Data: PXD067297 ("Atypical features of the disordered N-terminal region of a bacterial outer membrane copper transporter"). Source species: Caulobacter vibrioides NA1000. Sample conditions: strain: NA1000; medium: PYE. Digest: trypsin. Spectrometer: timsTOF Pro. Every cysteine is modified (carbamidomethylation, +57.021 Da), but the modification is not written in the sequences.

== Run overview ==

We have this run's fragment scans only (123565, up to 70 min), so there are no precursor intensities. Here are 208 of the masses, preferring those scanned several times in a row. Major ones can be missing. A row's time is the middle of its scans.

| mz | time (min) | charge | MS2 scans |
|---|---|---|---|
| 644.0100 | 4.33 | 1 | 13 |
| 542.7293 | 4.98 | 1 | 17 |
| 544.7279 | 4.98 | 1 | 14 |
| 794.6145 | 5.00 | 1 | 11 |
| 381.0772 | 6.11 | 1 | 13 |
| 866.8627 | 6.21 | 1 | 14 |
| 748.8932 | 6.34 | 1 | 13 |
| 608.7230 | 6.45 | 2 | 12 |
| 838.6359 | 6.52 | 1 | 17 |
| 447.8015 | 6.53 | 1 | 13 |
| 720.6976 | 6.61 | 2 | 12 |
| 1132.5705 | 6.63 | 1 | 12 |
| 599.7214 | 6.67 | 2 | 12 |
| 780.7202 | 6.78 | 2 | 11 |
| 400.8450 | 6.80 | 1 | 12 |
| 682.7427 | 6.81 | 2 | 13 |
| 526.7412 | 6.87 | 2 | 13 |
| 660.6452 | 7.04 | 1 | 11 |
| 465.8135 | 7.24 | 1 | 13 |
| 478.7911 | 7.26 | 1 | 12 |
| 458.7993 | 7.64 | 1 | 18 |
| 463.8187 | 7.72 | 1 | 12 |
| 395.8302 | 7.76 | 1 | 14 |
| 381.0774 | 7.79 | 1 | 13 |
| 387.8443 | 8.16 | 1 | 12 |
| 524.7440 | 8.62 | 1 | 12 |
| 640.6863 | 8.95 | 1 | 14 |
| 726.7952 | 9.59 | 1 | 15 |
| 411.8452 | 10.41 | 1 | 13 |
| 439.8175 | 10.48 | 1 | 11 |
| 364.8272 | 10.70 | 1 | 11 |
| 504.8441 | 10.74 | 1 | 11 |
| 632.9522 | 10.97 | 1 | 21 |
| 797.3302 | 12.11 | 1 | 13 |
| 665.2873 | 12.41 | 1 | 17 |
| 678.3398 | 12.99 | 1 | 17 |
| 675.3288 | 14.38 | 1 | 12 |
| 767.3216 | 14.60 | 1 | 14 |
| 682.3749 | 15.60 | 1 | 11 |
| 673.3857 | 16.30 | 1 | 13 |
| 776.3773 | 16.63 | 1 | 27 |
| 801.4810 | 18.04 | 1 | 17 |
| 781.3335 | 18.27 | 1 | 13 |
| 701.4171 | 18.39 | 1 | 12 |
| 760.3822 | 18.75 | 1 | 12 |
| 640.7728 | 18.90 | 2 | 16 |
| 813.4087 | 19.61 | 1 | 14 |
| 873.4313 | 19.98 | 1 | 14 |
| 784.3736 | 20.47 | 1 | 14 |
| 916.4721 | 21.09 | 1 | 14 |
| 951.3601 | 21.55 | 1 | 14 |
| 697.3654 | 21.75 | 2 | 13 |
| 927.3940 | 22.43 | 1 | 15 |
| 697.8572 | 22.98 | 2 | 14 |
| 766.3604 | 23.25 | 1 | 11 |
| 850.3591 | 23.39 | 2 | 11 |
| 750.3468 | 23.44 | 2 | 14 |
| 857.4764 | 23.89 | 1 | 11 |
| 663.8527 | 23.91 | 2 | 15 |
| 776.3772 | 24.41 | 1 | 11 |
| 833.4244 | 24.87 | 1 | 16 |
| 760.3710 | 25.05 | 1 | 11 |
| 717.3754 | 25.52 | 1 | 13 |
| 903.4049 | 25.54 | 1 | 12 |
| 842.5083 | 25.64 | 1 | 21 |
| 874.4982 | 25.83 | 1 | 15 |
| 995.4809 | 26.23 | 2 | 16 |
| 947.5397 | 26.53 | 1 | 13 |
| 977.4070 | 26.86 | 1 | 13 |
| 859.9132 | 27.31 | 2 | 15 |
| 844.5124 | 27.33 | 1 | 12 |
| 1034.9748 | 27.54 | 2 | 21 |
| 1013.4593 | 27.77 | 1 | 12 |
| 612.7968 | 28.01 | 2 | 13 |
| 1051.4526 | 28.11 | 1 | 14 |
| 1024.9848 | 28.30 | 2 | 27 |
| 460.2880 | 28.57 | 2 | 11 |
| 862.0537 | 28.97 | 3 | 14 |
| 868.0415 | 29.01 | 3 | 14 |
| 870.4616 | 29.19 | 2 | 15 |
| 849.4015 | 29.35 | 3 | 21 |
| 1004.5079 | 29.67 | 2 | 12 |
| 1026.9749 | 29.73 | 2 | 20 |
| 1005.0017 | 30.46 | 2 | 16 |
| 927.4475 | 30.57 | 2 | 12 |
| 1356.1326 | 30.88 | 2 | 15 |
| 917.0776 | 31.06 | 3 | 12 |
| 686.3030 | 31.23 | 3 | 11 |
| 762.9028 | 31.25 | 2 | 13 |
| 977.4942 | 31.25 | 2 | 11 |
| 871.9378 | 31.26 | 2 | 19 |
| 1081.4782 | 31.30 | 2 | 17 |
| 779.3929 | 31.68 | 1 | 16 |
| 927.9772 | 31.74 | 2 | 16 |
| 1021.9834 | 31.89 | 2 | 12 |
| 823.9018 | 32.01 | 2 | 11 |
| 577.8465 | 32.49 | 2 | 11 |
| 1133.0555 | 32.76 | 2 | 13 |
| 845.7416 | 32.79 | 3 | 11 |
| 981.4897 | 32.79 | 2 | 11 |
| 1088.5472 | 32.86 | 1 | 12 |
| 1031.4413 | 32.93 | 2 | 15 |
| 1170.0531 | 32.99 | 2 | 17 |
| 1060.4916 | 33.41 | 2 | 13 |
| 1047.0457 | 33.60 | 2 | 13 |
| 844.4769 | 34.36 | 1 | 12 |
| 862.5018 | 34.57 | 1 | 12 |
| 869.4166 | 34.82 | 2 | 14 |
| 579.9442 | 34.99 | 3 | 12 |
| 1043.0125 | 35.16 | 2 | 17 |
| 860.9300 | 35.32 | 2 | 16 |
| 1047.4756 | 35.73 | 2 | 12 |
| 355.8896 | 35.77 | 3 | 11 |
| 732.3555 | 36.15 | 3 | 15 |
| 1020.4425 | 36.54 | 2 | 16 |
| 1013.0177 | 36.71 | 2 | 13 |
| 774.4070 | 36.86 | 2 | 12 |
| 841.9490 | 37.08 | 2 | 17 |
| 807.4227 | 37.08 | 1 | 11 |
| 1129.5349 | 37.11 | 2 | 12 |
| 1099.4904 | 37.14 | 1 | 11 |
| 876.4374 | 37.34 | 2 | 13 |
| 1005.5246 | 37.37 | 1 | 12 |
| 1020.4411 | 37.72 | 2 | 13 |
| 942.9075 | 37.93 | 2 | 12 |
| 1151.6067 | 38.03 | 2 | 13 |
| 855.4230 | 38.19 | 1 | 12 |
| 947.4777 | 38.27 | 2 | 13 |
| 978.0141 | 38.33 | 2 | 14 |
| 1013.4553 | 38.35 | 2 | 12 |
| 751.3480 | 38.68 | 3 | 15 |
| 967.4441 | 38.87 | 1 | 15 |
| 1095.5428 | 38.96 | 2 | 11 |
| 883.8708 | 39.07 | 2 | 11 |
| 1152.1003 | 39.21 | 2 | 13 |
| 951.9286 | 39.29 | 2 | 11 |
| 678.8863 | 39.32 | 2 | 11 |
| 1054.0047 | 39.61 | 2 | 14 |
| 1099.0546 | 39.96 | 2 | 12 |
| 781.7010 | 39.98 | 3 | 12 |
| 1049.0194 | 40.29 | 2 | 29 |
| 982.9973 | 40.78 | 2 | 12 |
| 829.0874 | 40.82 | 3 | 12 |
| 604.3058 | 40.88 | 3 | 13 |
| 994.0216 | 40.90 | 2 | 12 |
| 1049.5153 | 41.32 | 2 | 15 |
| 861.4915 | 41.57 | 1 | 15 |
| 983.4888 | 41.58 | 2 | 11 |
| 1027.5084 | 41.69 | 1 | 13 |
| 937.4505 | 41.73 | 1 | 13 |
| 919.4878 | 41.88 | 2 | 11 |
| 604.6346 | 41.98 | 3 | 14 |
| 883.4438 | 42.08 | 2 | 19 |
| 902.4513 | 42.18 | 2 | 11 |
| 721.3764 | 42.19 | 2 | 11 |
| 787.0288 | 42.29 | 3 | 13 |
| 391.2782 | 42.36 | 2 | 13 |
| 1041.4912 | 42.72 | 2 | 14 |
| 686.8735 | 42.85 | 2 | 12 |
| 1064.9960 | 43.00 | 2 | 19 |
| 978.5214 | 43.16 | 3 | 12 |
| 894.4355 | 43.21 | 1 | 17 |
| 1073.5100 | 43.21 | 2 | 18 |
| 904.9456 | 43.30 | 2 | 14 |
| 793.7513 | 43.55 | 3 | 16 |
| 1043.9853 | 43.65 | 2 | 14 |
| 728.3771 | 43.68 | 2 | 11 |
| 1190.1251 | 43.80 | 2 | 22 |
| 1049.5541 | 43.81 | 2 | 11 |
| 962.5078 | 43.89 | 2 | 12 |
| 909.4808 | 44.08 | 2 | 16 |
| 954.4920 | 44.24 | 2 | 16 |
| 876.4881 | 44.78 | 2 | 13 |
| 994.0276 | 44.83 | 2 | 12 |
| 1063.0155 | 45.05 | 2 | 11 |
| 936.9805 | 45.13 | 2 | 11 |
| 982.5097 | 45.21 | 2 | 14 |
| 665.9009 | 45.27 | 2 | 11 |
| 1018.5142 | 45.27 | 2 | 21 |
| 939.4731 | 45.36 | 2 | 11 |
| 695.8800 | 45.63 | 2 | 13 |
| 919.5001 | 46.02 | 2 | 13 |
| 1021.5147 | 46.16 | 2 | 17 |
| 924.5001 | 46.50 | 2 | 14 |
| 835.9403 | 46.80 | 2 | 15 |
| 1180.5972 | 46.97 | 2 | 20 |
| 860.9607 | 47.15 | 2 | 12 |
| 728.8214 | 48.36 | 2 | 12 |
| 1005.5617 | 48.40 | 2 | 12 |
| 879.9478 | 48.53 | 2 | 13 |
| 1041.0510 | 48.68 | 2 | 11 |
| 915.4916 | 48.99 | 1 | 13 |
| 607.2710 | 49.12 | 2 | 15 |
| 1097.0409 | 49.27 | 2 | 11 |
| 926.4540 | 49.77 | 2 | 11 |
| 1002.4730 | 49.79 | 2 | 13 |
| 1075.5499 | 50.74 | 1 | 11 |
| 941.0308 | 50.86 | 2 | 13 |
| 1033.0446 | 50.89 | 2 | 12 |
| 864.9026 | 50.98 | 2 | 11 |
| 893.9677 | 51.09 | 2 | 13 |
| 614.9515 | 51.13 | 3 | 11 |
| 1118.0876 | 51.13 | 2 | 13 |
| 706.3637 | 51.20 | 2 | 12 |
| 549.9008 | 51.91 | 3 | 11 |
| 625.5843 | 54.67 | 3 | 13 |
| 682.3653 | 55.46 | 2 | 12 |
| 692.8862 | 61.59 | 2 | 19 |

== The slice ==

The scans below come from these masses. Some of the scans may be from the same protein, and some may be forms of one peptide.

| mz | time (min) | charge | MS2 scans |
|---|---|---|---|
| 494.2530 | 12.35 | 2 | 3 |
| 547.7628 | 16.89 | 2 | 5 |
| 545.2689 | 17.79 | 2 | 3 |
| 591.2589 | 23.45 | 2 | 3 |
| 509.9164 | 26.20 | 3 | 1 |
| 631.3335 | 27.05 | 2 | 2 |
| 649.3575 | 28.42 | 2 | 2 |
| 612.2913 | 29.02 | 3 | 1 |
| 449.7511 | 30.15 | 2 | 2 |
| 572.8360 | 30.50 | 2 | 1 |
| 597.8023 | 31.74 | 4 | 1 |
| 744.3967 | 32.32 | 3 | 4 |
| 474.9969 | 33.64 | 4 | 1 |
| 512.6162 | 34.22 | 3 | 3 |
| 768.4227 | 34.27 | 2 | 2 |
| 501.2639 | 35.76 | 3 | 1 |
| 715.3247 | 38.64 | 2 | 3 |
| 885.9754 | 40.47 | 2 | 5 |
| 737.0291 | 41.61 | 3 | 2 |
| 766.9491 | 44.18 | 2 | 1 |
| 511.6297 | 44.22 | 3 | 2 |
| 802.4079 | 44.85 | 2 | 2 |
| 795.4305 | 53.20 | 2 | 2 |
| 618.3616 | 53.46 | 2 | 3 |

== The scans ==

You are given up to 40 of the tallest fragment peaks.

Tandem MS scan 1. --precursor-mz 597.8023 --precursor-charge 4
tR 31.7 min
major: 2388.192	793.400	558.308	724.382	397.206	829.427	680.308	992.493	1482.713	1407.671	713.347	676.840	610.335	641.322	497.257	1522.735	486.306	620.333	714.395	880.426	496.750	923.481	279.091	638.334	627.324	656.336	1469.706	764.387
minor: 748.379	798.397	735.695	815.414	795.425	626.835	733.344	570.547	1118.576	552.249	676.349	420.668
Marked peaks: [(497.257, "y4"), (610.335, "y5 +L"), (724.382, "y6 +N"), (795.425, "y7 +A"), (923.481, "y9 +GA"), (713.347, "y14++"), (1482.713, "y15 +G"), (798.397, "y16++ +L"), (764.387, "y22+++"), (656.336, "b6"), (793.400, "b7 +H"), (397.206, "b7++"), (676.349, "b13++"), (1522.735, "b15 +NG"), (733.344, "y15-NH3++"), (638.334, "b6-H2O"), (2388.192, "precursor")]
Candidate peptides:
#1 PACTLLHLGPGYANGAANLHNAR (prob. 0.99)

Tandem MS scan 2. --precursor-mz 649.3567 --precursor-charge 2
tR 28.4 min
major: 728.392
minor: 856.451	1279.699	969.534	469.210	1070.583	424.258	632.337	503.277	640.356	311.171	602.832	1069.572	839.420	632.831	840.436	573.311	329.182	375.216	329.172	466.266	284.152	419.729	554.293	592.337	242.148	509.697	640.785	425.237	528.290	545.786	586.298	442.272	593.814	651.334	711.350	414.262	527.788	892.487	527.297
Marked peaks: [(503.277, "y4"), (728.392, "y7 +PGA"), (856.451, "y8 +Q"), (969.534, "y9 +L"), (1070.583, "y10 +T"), (592.337, "y11++ +L"), (329.182, "b3 +NLT"), (839.420, "y8-NH3"), (311.171, "b3-H2O"), (424.258, "b4-H2O"), (425.237, "b4-NH3"), (640.356, "precursor-H2O++"), (242.148, "LQ internal")]
Candidate peptides:
#1 NLTLQPGAQDLK (prob. 0.99)

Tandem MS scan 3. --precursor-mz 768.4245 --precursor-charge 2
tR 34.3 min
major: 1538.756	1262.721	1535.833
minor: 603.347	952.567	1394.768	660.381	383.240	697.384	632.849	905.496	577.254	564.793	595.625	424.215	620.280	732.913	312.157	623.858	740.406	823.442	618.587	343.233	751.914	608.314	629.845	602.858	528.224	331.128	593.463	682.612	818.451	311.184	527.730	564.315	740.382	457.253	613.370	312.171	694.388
Marked peaks: [(343.233, "y3 +PVK"), (603.347, "y5 +PY"), (740.406, "y6 +H"), (952.567, "y8 +VL"), (1262.721, "y11 +PNV"), (697.384, "y12++ +M"), (1535.833, "precursor"), (660.381, "PNVVLH internal")]
Candidate peptides:
#1 AAMPNVVLHPYPVK (prob. 0.99)

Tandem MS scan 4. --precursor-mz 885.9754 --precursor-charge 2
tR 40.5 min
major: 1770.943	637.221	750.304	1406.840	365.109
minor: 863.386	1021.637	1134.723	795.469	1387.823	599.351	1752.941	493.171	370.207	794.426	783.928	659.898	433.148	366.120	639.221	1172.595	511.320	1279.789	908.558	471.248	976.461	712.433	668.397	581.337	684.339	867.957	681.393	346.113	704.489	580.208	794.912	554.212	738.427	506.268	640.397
Marked peaks: [(365.109, "y3 +CGE"), (493.171, "y5 +GA"), (580.208, "y6 +S"), (637.221, "y7 +G"), (750.304, "y8 +L"), (863.386, "y9 +L"), (976.461, "y10 +L"), (1172.595, "y12 +PV"), (370.207, "b5"), (471.248, "b6 +T"), (599.351, "b7 +K"), (795.469, "b9 +PV"), (908.558, "b10 +L"), (1021.637, "b11 +L"), (511.320, "b11++"), (1134.723, "b12 +L"), (668.397, "b15++ +GSG"), (1406.840, "b16 +A"), (783.928, "b17++ +C"), (581.337, "b7-H2O"), (659.898, "b15-NH3++"), (1770.943, "precursor"), (346.113, "GACG internal")]
Candidate peptides:
#1 ALGGATKPVLLLGSGACGE (prob. 0.99)

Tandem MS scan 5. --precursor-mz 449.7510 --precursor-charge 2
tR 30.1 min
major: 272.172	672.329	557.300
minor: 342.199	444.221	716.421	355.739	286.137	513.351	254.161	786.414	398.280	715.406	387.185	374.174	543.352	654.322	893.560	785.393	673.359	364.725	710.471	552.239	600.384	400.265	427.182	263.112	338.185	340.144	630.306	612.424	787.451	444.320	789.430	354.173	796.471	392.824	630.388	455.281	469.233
Marked peaks: [(272.172, "y2 +PR"), (444.221, "y4 +GD"), (557.300, "y5 +L"), (672.329, "y6 +D"), (342.199, "b3 +LLD"), (455.281, "b4 +L"), (254.161, "y2-H2O"), (654.322, "y6-H2O"), (286.137, "DLG internal")]
Candidate peptides:
#1 LLDLGDPR (prob. 0.98)

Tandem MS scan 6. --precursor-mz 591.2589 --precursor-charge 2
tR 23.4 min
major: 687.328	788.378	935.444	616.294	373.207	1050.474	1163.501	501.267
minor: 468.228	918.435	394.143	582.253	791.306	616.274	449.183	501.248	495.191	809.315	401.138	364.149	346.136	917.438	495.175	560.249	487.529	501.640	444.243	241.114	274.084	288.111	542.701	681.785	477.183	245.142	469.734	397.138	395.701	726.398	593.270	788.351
Marked peaks: [(373.207, "y3 +PEK"), (444.243, "y4 +A"), (501.267, "y5 +G"), (616.294, "y6 +D"), (687.328, "y7 +A"), (788.378, "y8 +T"), (935.444, "y9 +F"), (468.228, "y9++"), (1050.474, "y10 +D"), (394.143, "b3 +MDF"), (495.191, "b4 +T"), (809.315, "b8"), (917.438, "y9-H2O"), (477.183, "b4-H2O"), (791.306, "b8-H2O"), (582.253, "precursor-H2O++"), (364.149, "DFT internal")]
Candidate peptides:
#1 MDFTADGAPEK (prob. 0.99)

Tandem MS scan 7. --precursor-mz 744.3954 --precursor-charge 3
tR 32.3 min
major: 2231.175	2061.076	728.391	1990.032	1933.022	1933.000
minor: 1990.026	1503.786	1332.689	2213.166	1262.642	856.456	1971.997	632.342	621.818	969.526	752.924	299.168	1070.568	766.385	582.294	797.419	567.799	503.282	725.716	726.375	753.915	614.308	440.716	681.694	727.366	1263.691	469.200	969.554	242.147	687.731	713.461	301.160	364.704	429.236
Against scan 2, the neutral mass is about 933.47 Da heavier. Recurring here: that scan's y4, y7, y8, y9 and y10. Moved by the same mass: that scan's b3 to 1262.642 (b14 here).
Marked peaks: [(503.282, "y4"), (728.391, "y7 +PGA"), (364.704, "y7++"), (856.456, "y8 +Q"), (969.526, "y9 +L"), (1070.568, "y10 +T"), (1933.022, "y19"), (1990.032, "y20 +G"), (2061.076, "y21 +A"), (242.147, "b3 +GLA"), (299.168, "b4 +G"), (726.375, "b9"), (797.419, "b10 +A"), (1262.642, "b14"), (1503.786, "b16 +LQ"), (1971.997, "b21"), (614.308, "y6-NH3"), (2231.175, "precursor"), (469.200, "PGAQD internal")]
Candidate peptides:
#1 GLAGPSGVSAHNLTLQPGAQDLK (prob. 0.99)

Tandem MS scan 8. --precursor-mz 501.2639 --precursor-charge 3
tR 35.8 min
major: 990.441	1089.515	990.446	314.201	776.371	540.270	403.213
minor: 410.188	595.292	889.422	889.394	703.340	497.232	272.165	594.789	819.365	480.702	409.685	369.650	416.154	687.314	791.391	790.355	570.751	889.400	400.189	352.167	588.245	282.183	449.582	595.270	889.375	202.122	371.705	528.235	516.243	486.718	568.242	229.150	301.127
Marked peaks: [(403.213, "y3 +MPR"), (540.270, "y4 +H"), (703.340, "y5 +Y"), (352.167, "y5++"), (409.685, "y6++ +D"), (889.400, "y7 +A"), (990.446, "y8 +T"), (1089.515, "y9 +V"), (594.789, "y10++ +V"), (486.718, "y8-H2O++"), (416.154, "DYH internal"), (595.292, "y10++ iso1")]
Candidate peptides:
#1 SLIVVTADYHMPR (prob. 0.99)

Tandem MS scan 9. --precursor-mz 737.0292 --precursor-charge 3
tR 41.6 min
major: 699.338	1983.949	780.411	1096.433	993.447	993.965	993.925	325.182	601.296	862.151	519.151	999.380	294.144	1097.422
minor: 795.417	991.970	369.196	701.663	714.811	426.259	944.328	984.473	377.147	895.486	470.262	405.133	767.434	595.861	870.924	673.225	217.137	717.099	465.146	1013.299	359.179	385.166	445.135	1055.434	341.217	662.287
Marked peaks: [(369.196, "y3 +GHR"), (780.411, "y7"), (991.970, "y19++"), (699.338, "y20+++ +L"), (341.217, "b4"), (470.262, "b5 +E"), (795.417, "b8 +PDL"), (767.434, "a8")]
Candidate peptides:
#1 LLGGEPDLVMSDMAPNTVGHR (prob. 0.80)

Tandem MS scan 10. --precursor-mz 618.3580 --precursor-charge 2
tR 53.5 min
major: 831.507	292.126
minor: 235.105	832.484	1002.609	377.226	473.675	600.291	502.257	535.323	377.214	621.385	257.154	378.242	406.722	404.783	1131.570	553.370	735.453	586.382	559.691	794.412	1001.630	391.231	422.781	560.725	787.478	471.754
Marked peaks: [(831.507, "y7"), (1001.630, "y9 +GL"), (235.105, "b2 +AY"), (292.126, "b3 +G"), (502.257, "b5 +LP"), (257.154, "y2-NH3")]
Candidate peptides:
#1 AYGLPITVFVR (prob. 0.90)

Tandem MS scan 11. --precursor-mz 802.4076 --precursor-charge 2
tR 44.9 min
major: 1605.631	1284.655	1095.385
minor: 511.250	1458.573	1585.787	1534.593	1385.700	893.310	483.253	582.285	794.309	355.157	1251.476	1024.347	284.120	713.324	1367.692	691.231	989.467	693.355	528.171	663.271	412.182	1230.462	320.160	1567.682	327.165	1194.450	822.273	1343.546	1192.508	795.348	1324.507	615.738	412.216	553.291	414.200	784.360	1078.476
Marked peaks: [(663.271, "y6"), (989.467, "y9 +NVI"), (1284.655, "y12 +PVV"), (1385.700, "y13 +T"), (693.355, "y13++"), (320.160, "b3 +AFT"), (1367.692, "y13-H2O")]
Candidate peptides:
#1 AFTPVVNVIGDHATY (prob. 0.80)

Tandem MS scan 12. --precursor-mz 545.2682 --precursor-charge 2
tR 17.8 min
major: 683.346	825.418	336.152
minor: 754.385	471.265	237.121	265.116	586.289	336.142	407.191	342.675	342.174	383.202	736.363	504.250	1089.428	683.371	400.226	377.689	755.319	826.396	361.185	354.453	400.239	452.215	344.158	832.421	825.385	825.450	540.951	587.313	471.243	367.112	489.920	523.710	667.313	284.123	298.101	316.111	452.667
Marked peaks: [(400.226, "y4"), (471.265, "y5 +A"), (586.289, "y6 +D"), (683.346, "y7 +P"), (342.174, "y7++"), (754.385, "y8 +A"), (377.689, "y8++"), (825.418, "y9 +A"), (265.116, "b2 +TY"), (336.152, "b3 +A"), (407.191, "b4 +A"), (504.250, "b5 +P"), (383.202, "y4-NH3"), (736.363, "y8-H2O"), (237.121, "a2"), (284.123, "APD internal")]
Candidate peptides:
#1 TYAAPDAPAGR (prob. 0.99)

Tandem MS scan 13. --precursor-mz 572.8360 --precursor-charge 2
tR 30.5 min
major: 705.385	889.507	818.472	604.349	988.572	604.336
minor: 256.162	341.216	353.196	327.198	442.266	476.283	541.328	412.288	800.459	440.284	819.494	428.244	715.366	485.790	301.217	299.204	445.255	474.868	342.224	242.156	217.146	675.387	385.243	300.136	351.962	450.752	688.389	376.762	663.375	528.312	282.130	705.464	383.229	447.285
Marked peaks: [(476.283, "y4"), (604.336, "y6 +GA"), (705.385, "y7 +T"), (353.196, "y7++"), (818.472, "y8 +L"), (889.507, "y9 +A"), (445.255, "y9++"), (988.572, "y10 +V"), (256.162, "b3 +GVV"), (327.198, "b4 +A"), (440.284, "b5 +L"), (541.328, "b6 +T"), (800.459, "y8-H2O"), (485.790, "y10-H2O++"), (299.204, "a4"), (412.288, "a5"), (385.243, "VALT internal")]
Candidate peptides:
#1 GVVALTGASTLR (prob. 0.99)

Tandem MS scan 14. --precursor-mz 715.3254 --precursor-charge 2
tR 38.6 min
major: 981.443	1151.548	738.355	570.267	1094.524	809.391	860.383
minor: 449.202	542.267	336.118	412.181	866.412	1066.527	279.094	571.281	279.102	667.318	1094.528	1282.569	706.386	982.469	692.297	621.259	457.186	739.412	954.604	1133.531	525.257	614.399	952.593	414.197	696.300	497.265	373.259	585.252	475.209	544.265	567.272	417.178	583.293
Marked peaks: [(279.102, "y2 +ME"), (336.118, "y3 +G"), (449.202, "y4 +I"), (621.259, "y6 +GD"), (692.297, "y7 +A"), (860.383, "y9 +PA"), (457.186, "b4"), (570.267, "b5 +L"), (667.318, "b6 +P"), (738.355, "b7 +A"), (809.391, "b8 +A"), (866.412, "b9 +G"), (981.443, "b10 +D"), (1094.528, "b11 +I"), (1151.548, "b12 +G"), (1282.569, "b13 +M"), (1133.531, "b12-H2O"), (567.272, "b12-H2O++"), (1066.527, "a11"), (412.181, "PAAGD internal"), (417.178, "DIGM internal")]
Candidate peptides:
#1 HFGDLPAAGDIGME (prob. 0.99)

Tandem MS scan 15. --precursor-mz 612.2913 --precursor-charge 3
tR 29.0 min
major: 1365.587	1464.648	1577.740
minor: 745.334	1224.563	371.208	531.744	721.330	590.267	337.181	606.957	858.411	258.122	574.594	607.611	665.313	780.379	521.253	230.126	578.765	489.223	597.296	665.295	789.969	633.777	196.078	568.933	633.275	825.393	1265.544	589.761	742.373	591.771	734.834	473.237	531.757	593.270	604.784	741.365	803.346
Marked peaks: [(593.270, "y6"), (721.330, "y8 +GA"), (531.744, "y11++ +GFH"), (1365.587, "y14 +TSD"), (1464.648, "y15 +V"), (1577.740, "y16 +L"), (258.122, "b2 +WA"), (371.208, "b3 +L"), (780.379, "y16-H2O++"), (1224.563, "b12-H2O"), (230.126, "a2")]
Candidate peptides:
#1 WALVTSDGFHGAHAATGH (prob. 0.90)

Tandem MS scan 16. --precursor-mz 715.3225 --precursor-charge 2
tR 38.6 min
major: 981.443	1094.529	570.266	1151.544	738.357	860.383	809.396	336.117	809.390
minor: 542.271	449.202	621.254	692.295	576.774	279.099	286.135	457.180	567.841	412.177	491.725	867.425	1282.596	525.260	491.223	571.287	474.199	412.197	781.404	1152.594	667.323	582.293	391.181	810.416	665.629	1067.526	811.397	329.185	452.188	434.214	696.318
Same precursor as scan 14 and at about the same time. The peaks in common include scan 14's b12, b13, y2, y3, y4, y6, y7 and y9.
Marked peaks: [(279.099, "y2 +ME"), (336.117, "y3 +G"), (449.202, "y4 +I"), (621.254, "y6 +GD"), (692.295, "y7 +A"), (860.383, "y9 +PA"), (457.180, "b4"), (570.266, "b5 +L"), (667.323, "b6 +P"), (738.357, "b7 +A"), (809.396, "b8 +A"), (981.443, "b10 +GD"), (491.223, "b10++"), (1094.529, "b11 +I"), (1151.544, "b12 +G"), (1282.596, "b13 +M"), (542.271, "a5"), (781.404, "a8")]
Candidate peptides:
#1 HFGDLPAAGDIGME (prob. 0.99)

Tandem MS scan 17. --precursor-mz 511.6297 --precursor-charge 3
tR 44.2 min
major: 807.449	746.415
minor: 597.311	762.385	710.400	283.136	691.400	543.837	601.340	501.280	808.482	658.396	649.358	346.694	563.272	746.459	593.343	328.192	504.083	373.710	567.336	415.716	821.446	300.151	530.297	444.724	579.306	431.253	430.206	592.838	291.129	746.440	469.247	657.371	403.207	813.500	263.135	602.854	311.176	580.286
Marked peaks: [(649.358, "y7"), (746.415, "y8 +P"), (373.710, "y8++"), (543.837, "y11++ +VLK"), (601.340, "y12++ +D"), (592.838, "y12-NH3++"), (593.343, "y12-NH3++ iso1")]
Candidate peptides:
#1 FAIDVLKPGGAFVAK (prob. 0.60)

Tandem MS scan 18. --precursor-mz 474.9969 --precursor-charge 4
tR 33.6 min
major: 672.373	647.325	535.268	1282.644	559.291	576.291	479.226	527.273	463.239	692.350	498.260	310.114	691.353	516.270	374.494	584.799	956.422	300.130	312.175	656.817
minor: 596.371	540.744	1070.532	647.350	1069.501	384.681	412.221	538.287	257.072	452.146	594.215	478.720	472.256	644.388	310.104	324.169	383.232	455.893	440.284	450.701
Marked peaks: [(312.175, "y2 +HR"), (576.291, "y4 +TY"), (647.325, "y5 +A"), (324.169, "y5++"), (956.422, "y8 +GDH"), (478.720, "y8++"), (1069.501, "y9 +I"), (535.268, "y9++"), (584.799, "y10++ +V"), (1282.644, "y11 +N"), (691.353, "y12++ +V"), (310.114, "GDH internal")]
Candidate peptides:
#1 AFTPVVNVIGDHATYHR (prob. 0.99)

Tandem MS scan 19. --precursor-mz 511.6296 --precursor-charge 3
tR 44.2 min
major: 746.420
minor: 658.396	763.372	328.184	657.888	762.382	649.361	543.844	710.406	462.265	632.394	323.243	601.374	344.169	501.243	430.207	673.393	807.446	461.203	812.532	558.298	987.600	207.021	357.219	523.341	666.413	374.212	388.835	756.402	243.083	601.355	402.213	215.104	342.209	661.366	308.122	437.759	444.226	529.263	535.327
Marked peaks: [(535.327, "y5"), (649.361, "y7 +GG"), (746.420, "y8 +P"), (437.759, "y9++ +K"), (987.600, "y10 +L"), (543.844, "y11++ +V"), (601.355, "y12++ +D"), (657.888, "y13++ +I"), (462.265, "b9-H2O++"), (215.104, "DV internal"), (430.207, "PGGAF internal")]
Candidate peptides:
#1 FAIDVLKPGGAFVAK (prob. 0.99)

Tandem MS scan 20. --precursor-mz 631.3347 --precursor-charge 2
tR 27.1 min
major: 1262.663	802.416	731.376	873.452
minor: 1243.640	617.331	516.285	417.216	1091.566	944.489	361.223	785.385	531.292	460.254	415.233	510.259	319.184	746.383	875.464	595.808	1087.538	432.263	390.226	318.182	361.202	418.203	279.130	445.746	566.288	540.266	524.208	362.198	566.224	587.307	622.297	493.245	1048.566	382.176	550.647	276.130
Marked peaks: [(417.216, "y4"), (516.285, "y5 +V"), (617.331, "y6 +T"), (731.376, "y7 +N"), (802.416, "y8 +A"), (873.452, "y9 +A"), (944.489, "y10 +A"), (1091.566, "y11 +F"), (318.182, "b3 +LGF"), (460.254, "b5 +AA"), (531.292, "b6 +A"), (746.383, "b8 +NT"), (1087.538, "b12"), (785.385, "y8-NH3"), (566.288, "y12-NH3++")]
Candidate peptides:
#1 LGFAAANTVGNAR (prob. 0.99)

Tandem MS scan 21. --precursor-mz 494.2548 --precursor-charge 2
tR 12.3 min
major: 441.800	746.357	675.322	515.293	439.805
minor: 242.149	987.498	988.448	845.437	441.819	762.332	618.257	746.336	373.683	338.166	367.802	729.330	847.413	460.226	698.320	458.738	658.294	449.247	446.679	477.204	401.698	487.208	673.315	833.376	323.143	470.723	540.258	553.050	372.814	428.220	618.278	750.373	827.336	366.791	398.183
Marked peaks: [(515.293, "y4"), (675.322, "y5 +C"), (338.166, "y5++"), (746.357, "y6 +A"), (373.683, "y6++"), (845.437, "y7 +V"), (458.738, "y8++ +A"), (242.149, "b3 +AAV"), (658.294, "y5-NH3"), (729.330, "y6-NH3"), (987.498, "precursor")]
Candidate peptides:
#1 AAVACPDRK (prob. 0.99)

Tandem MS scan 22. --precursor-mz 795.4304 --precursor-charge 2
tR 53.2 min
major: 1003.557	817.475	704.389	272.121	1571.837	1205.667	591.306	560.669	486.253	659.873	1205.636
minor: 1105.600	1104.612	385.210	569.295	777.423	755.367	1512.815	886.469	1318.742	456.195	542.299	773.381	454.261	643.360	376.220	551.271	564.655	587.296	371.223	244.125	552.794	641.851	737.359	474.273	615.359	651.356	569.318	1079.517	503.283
Marked peaks: [(376.220, "y4"), (591.306, "y6 +NT"), (704.389, "y7 +L"), (817.475, "y8 +L"), (1003.557, "y9 +W"), (1104.612, "y10 +T"), (1205.667, "y11 +T"), (1318.742, "y12 +L"), (659.873, "y12++"), (272.121, "b3 +DGV"), (385.210, "b4 +L"), (486.253, "b5 +T"), (587.296, "b6 +T"), (773.381, "b7 +W"), (886.469, "b8 +L"), (651.356, "y12-NH3++"), (569.295, "b6-H2O"), (755.367, "b7-H2O"), (244.125, "a3")]
Candidate peptides:
#1 DGVLTTWLLNTSAAK (prob. 0.99)

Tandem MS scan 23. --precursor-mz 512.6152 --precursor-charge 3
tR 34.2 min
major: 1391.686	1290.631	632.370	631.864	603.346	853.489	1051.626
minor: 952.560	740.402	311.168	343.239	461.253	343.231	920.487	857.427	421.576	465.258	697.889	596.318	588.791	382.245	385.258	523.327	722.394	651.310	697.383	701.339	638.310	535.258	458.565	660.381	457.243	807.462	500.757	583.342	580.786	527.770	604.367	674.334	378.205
The same neutral mass as scan 3, in a different charge state and at about the same time. Recurring here: that scan's y3, y5, y6, y8 and y12++.
Marked peaks: [(343.231, "y3 +PVK"), (603.346, "y5 +PY"), (740.402, "y6 +H"), (853.489, "y7 +L"), (952.560, "y8 +V"), (1051.626, "y9 +V"), (583.342, "y10++ +N"), (631.864, "y11++ +P"), (421.576, "y11+++"), (697.383, "y12++ +M"), (465.258, "y12+++"), (588.791, "b11-NH3++"), (311.168, "PNV internal"), (457.243, "PYPV internal"), (660.381, "PNVVLH internal"), (632.370, "y11++ iso1"), (697.889, "y12++ iso1")]
Candidate peptides:
#1 AAMPNVVLHPYPVK (prob. 0.99)

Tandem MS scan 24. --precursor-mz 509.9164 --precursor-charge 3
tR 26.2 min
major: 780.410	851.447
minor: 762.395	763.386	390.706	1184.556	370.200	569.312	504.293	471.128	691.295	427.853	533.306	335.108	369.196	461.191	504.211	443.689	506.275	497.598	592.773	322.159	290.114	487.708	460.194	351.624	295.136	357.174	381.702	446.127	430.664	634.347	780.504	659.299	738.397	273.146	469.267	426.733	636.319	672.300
Marked peaks: [(369.196, "y3 +GHR"), (569.312, "y5 +TV"), (780.410, "y7 +PN"), (390.706, "y7++"), (851.447, "y8 +A"), (1184.556, "y11 +SDM"), (592.773, "y11++"), (762.395, "y7-H2O"), (763.386, "y7-NH3"), (381.702, "y7-H2O++")]
Candidate peptides:
#1 LVMSDMAPNTVGHR (prob. 0.90)

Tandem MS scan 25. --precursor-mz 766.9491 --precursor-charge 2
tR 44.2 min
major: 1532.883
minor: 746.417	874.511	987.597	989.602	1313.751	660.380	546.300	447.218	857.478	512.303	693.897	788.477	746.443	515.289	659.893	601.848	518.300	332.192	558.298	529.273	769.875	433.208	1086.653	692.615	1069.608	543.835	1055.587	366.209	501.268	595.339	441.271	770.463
The same neutral mass as scan 19, in a different charge state and at about the same time. Recurring here: scan 19's y8, y10 and y11++.
Marked peaks: [(746.417, "y8"), (874.511, "y9 +K"), (987.597, "y10 +L"), (1086.653, "y11 +V"), (543.835, "y11++"), (332.192, "b3 +FAI"), (447.218, "b4 +D"), (546.300, "b5 +V"), (1069.608, "b11"), (693.897, "b14++ +FVA"), (518.300, "y5-NH3"), (857.478, "y9-NH3"), (1532.883, "precursor"), (441.271, "IDVL internal"), (529.273, "PGGAFV internal")]
Candidate peptides:
#1 FAIDVLKPGGAFVAK (prob. 0.99)

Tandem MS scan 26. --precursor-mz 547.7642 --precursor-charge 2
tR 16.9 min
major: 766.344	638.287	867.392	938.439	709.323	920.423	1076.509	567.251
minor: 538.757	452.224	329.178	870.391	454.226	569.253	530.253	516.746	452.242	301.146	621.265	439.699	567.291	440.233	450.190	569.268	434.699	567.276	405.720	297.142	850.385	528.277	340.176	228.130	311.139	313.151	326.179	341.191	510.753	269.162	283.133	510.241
Marked peaks: [(452.224, "y4"), (567.251, "y5 +D"), (638.287, "y6 +A"), (709.323, "y7 +A"), (766.344, "y8 +G"), (867.392, "y9 +T"), (938.439, "y10 +A"), (329.178, "b4"), (528.277, "b7 +GAA"), (621.265, "y6-NH3"), (510.241, "y11-H2O++"), (538.757, "precursor-H2O++")]
Candidate peptides:
#1 GVATGAADGYGR (prob. 0.99)

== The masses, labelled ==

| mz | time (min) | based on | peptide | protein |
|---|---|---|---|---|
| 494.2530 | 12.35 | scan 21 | AAVACPDRK | Acetolactate synthase (A0A0H3C5S6) |
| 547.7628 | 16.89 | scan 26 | GVATGAADGYGR | Acetolactate synthase (A0A0H3C5S6) |
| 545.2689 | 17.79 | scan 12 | TYAAPDAPAGR | Acetolactate synthase (A0A0H3C5S6) |
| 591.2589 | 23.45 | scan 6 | MDFTADGAPEK | rlmE |
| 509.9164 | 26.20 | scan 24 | LVMSDMAPNTVGHR | rlmE |
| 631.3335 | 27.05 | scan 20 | LGFAAANTVGNAR | YdcF-like family protein (A0A0H3C9H1) |
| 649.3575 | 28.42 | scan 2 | NLTLQPGAQDLK | Zn-dependent protease family protein (A0A0H3C495) |
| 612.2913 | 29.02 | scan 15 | WALVTSDGFHGAHAATGH | Zn-dependent protease family protein (A0A0H3C495) |
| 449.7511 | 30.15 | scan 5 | LLDLGDPR | Acetolactate synthase (A0A0H3C5S6) |
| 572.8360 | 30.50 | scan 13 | GVVALTGASTLR | YdcF-like family protein (A0A0H3C9H1) |
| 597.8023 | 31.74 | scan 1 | PACTLLHLGPGYANGAANLHNAR | Acetolactate synthase (A0A0H3C5S6) |
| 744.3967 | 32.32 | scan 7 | GLAGPSGVSAHNLTLQPGAQDLK | Zn-dependent protease family protein (A0A0H3C495) |
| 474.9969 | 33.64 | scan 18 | AFTPVVNVIGDHATYHR | Acetolactate synthase (A0A0H3C5S6) |
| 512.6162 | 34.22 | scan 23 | AAMPNVVLHPYPVK | YdcF-like family protein (A0A0H3C9H1) |
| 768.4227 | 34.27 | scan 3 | AAMPNVVLHPYPVK | YdcF-like family protein (A0A0H3C9H1) |
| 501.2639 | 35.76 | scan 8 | SLIVVTADYHMPR | YdcF-like family protein (A0A0H3C9H1) |
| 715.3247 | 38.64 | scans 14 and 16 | HFGDLPAAGDIGME | Zn-dependent protease family protein (A0A0H3C495) |
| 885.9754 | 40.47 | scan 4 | ALGGATKPVLLLGSGACGE | Acetolactate synthase (A0A0H3C5S6) |
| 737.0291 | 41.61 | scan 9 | LLGGEPDLVMSDMAPNTVGHR (uncertain) | rlmE, if the peptide is right |
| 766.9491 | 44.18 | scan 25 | FAIDVLKPGGAFVAK | rlmE |
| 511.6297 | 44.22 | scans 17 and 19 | FAIDVLKPGGAFVAK | rlmE |
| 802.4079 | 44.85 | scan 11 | AFTPVVNVIGDHATY (uncertain) | Acetolactate synthase (A0A0H3C5S6), if the peptide is right |
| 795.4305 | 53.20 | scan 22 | DGVLTTWLLNTSAAK | Zn-dependent protease family protein (A0A0H3C495) |
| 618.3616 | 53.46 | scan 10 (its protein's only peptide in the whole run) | AYGLPITVFVR | AsnC-family transcriptional regulator (A0A0H3CEG3) (rests on one peptide) |

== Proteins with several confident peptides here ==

- Scans 1, 4, 5, 12, 18, 21 and 26: 7 peptides of Acetolactate synthase (CCNA_00397, A0A0H3C5S6). These scans cover residues 49-60, 65-87, 89-105, 193-211, 324-334, 395-403 and 462-469 of its 512 residues. Scan 11 may belong here too.
- Scans 2, 7, 14, 15, 16 and 22: 5 peptides of Zn-dependent protease family protein (CCNA_00311, A0A0H3C495). These scans cover residues 155-172, 197-210, 306-320 and 333-355 of its 443 residues.
- Scans 3, 8, 13, 20 and 23: 4 peptides of YdcF-like family protein (CCNA_02301, A0A0H3C9H1). These scans cover residues 39-50, 97-109, 122-134 and 141-154 of its 205 residues.
- Scans 6, 19, 24 and 25: 3 peptides of Ribosomal RNA large subunit methyltransferase E (rlmE, Q9A7V4). These scans cover residues 115-125, 136-149 and 166-180 of its 226 residues. Scans 9 and 17 may belong here too.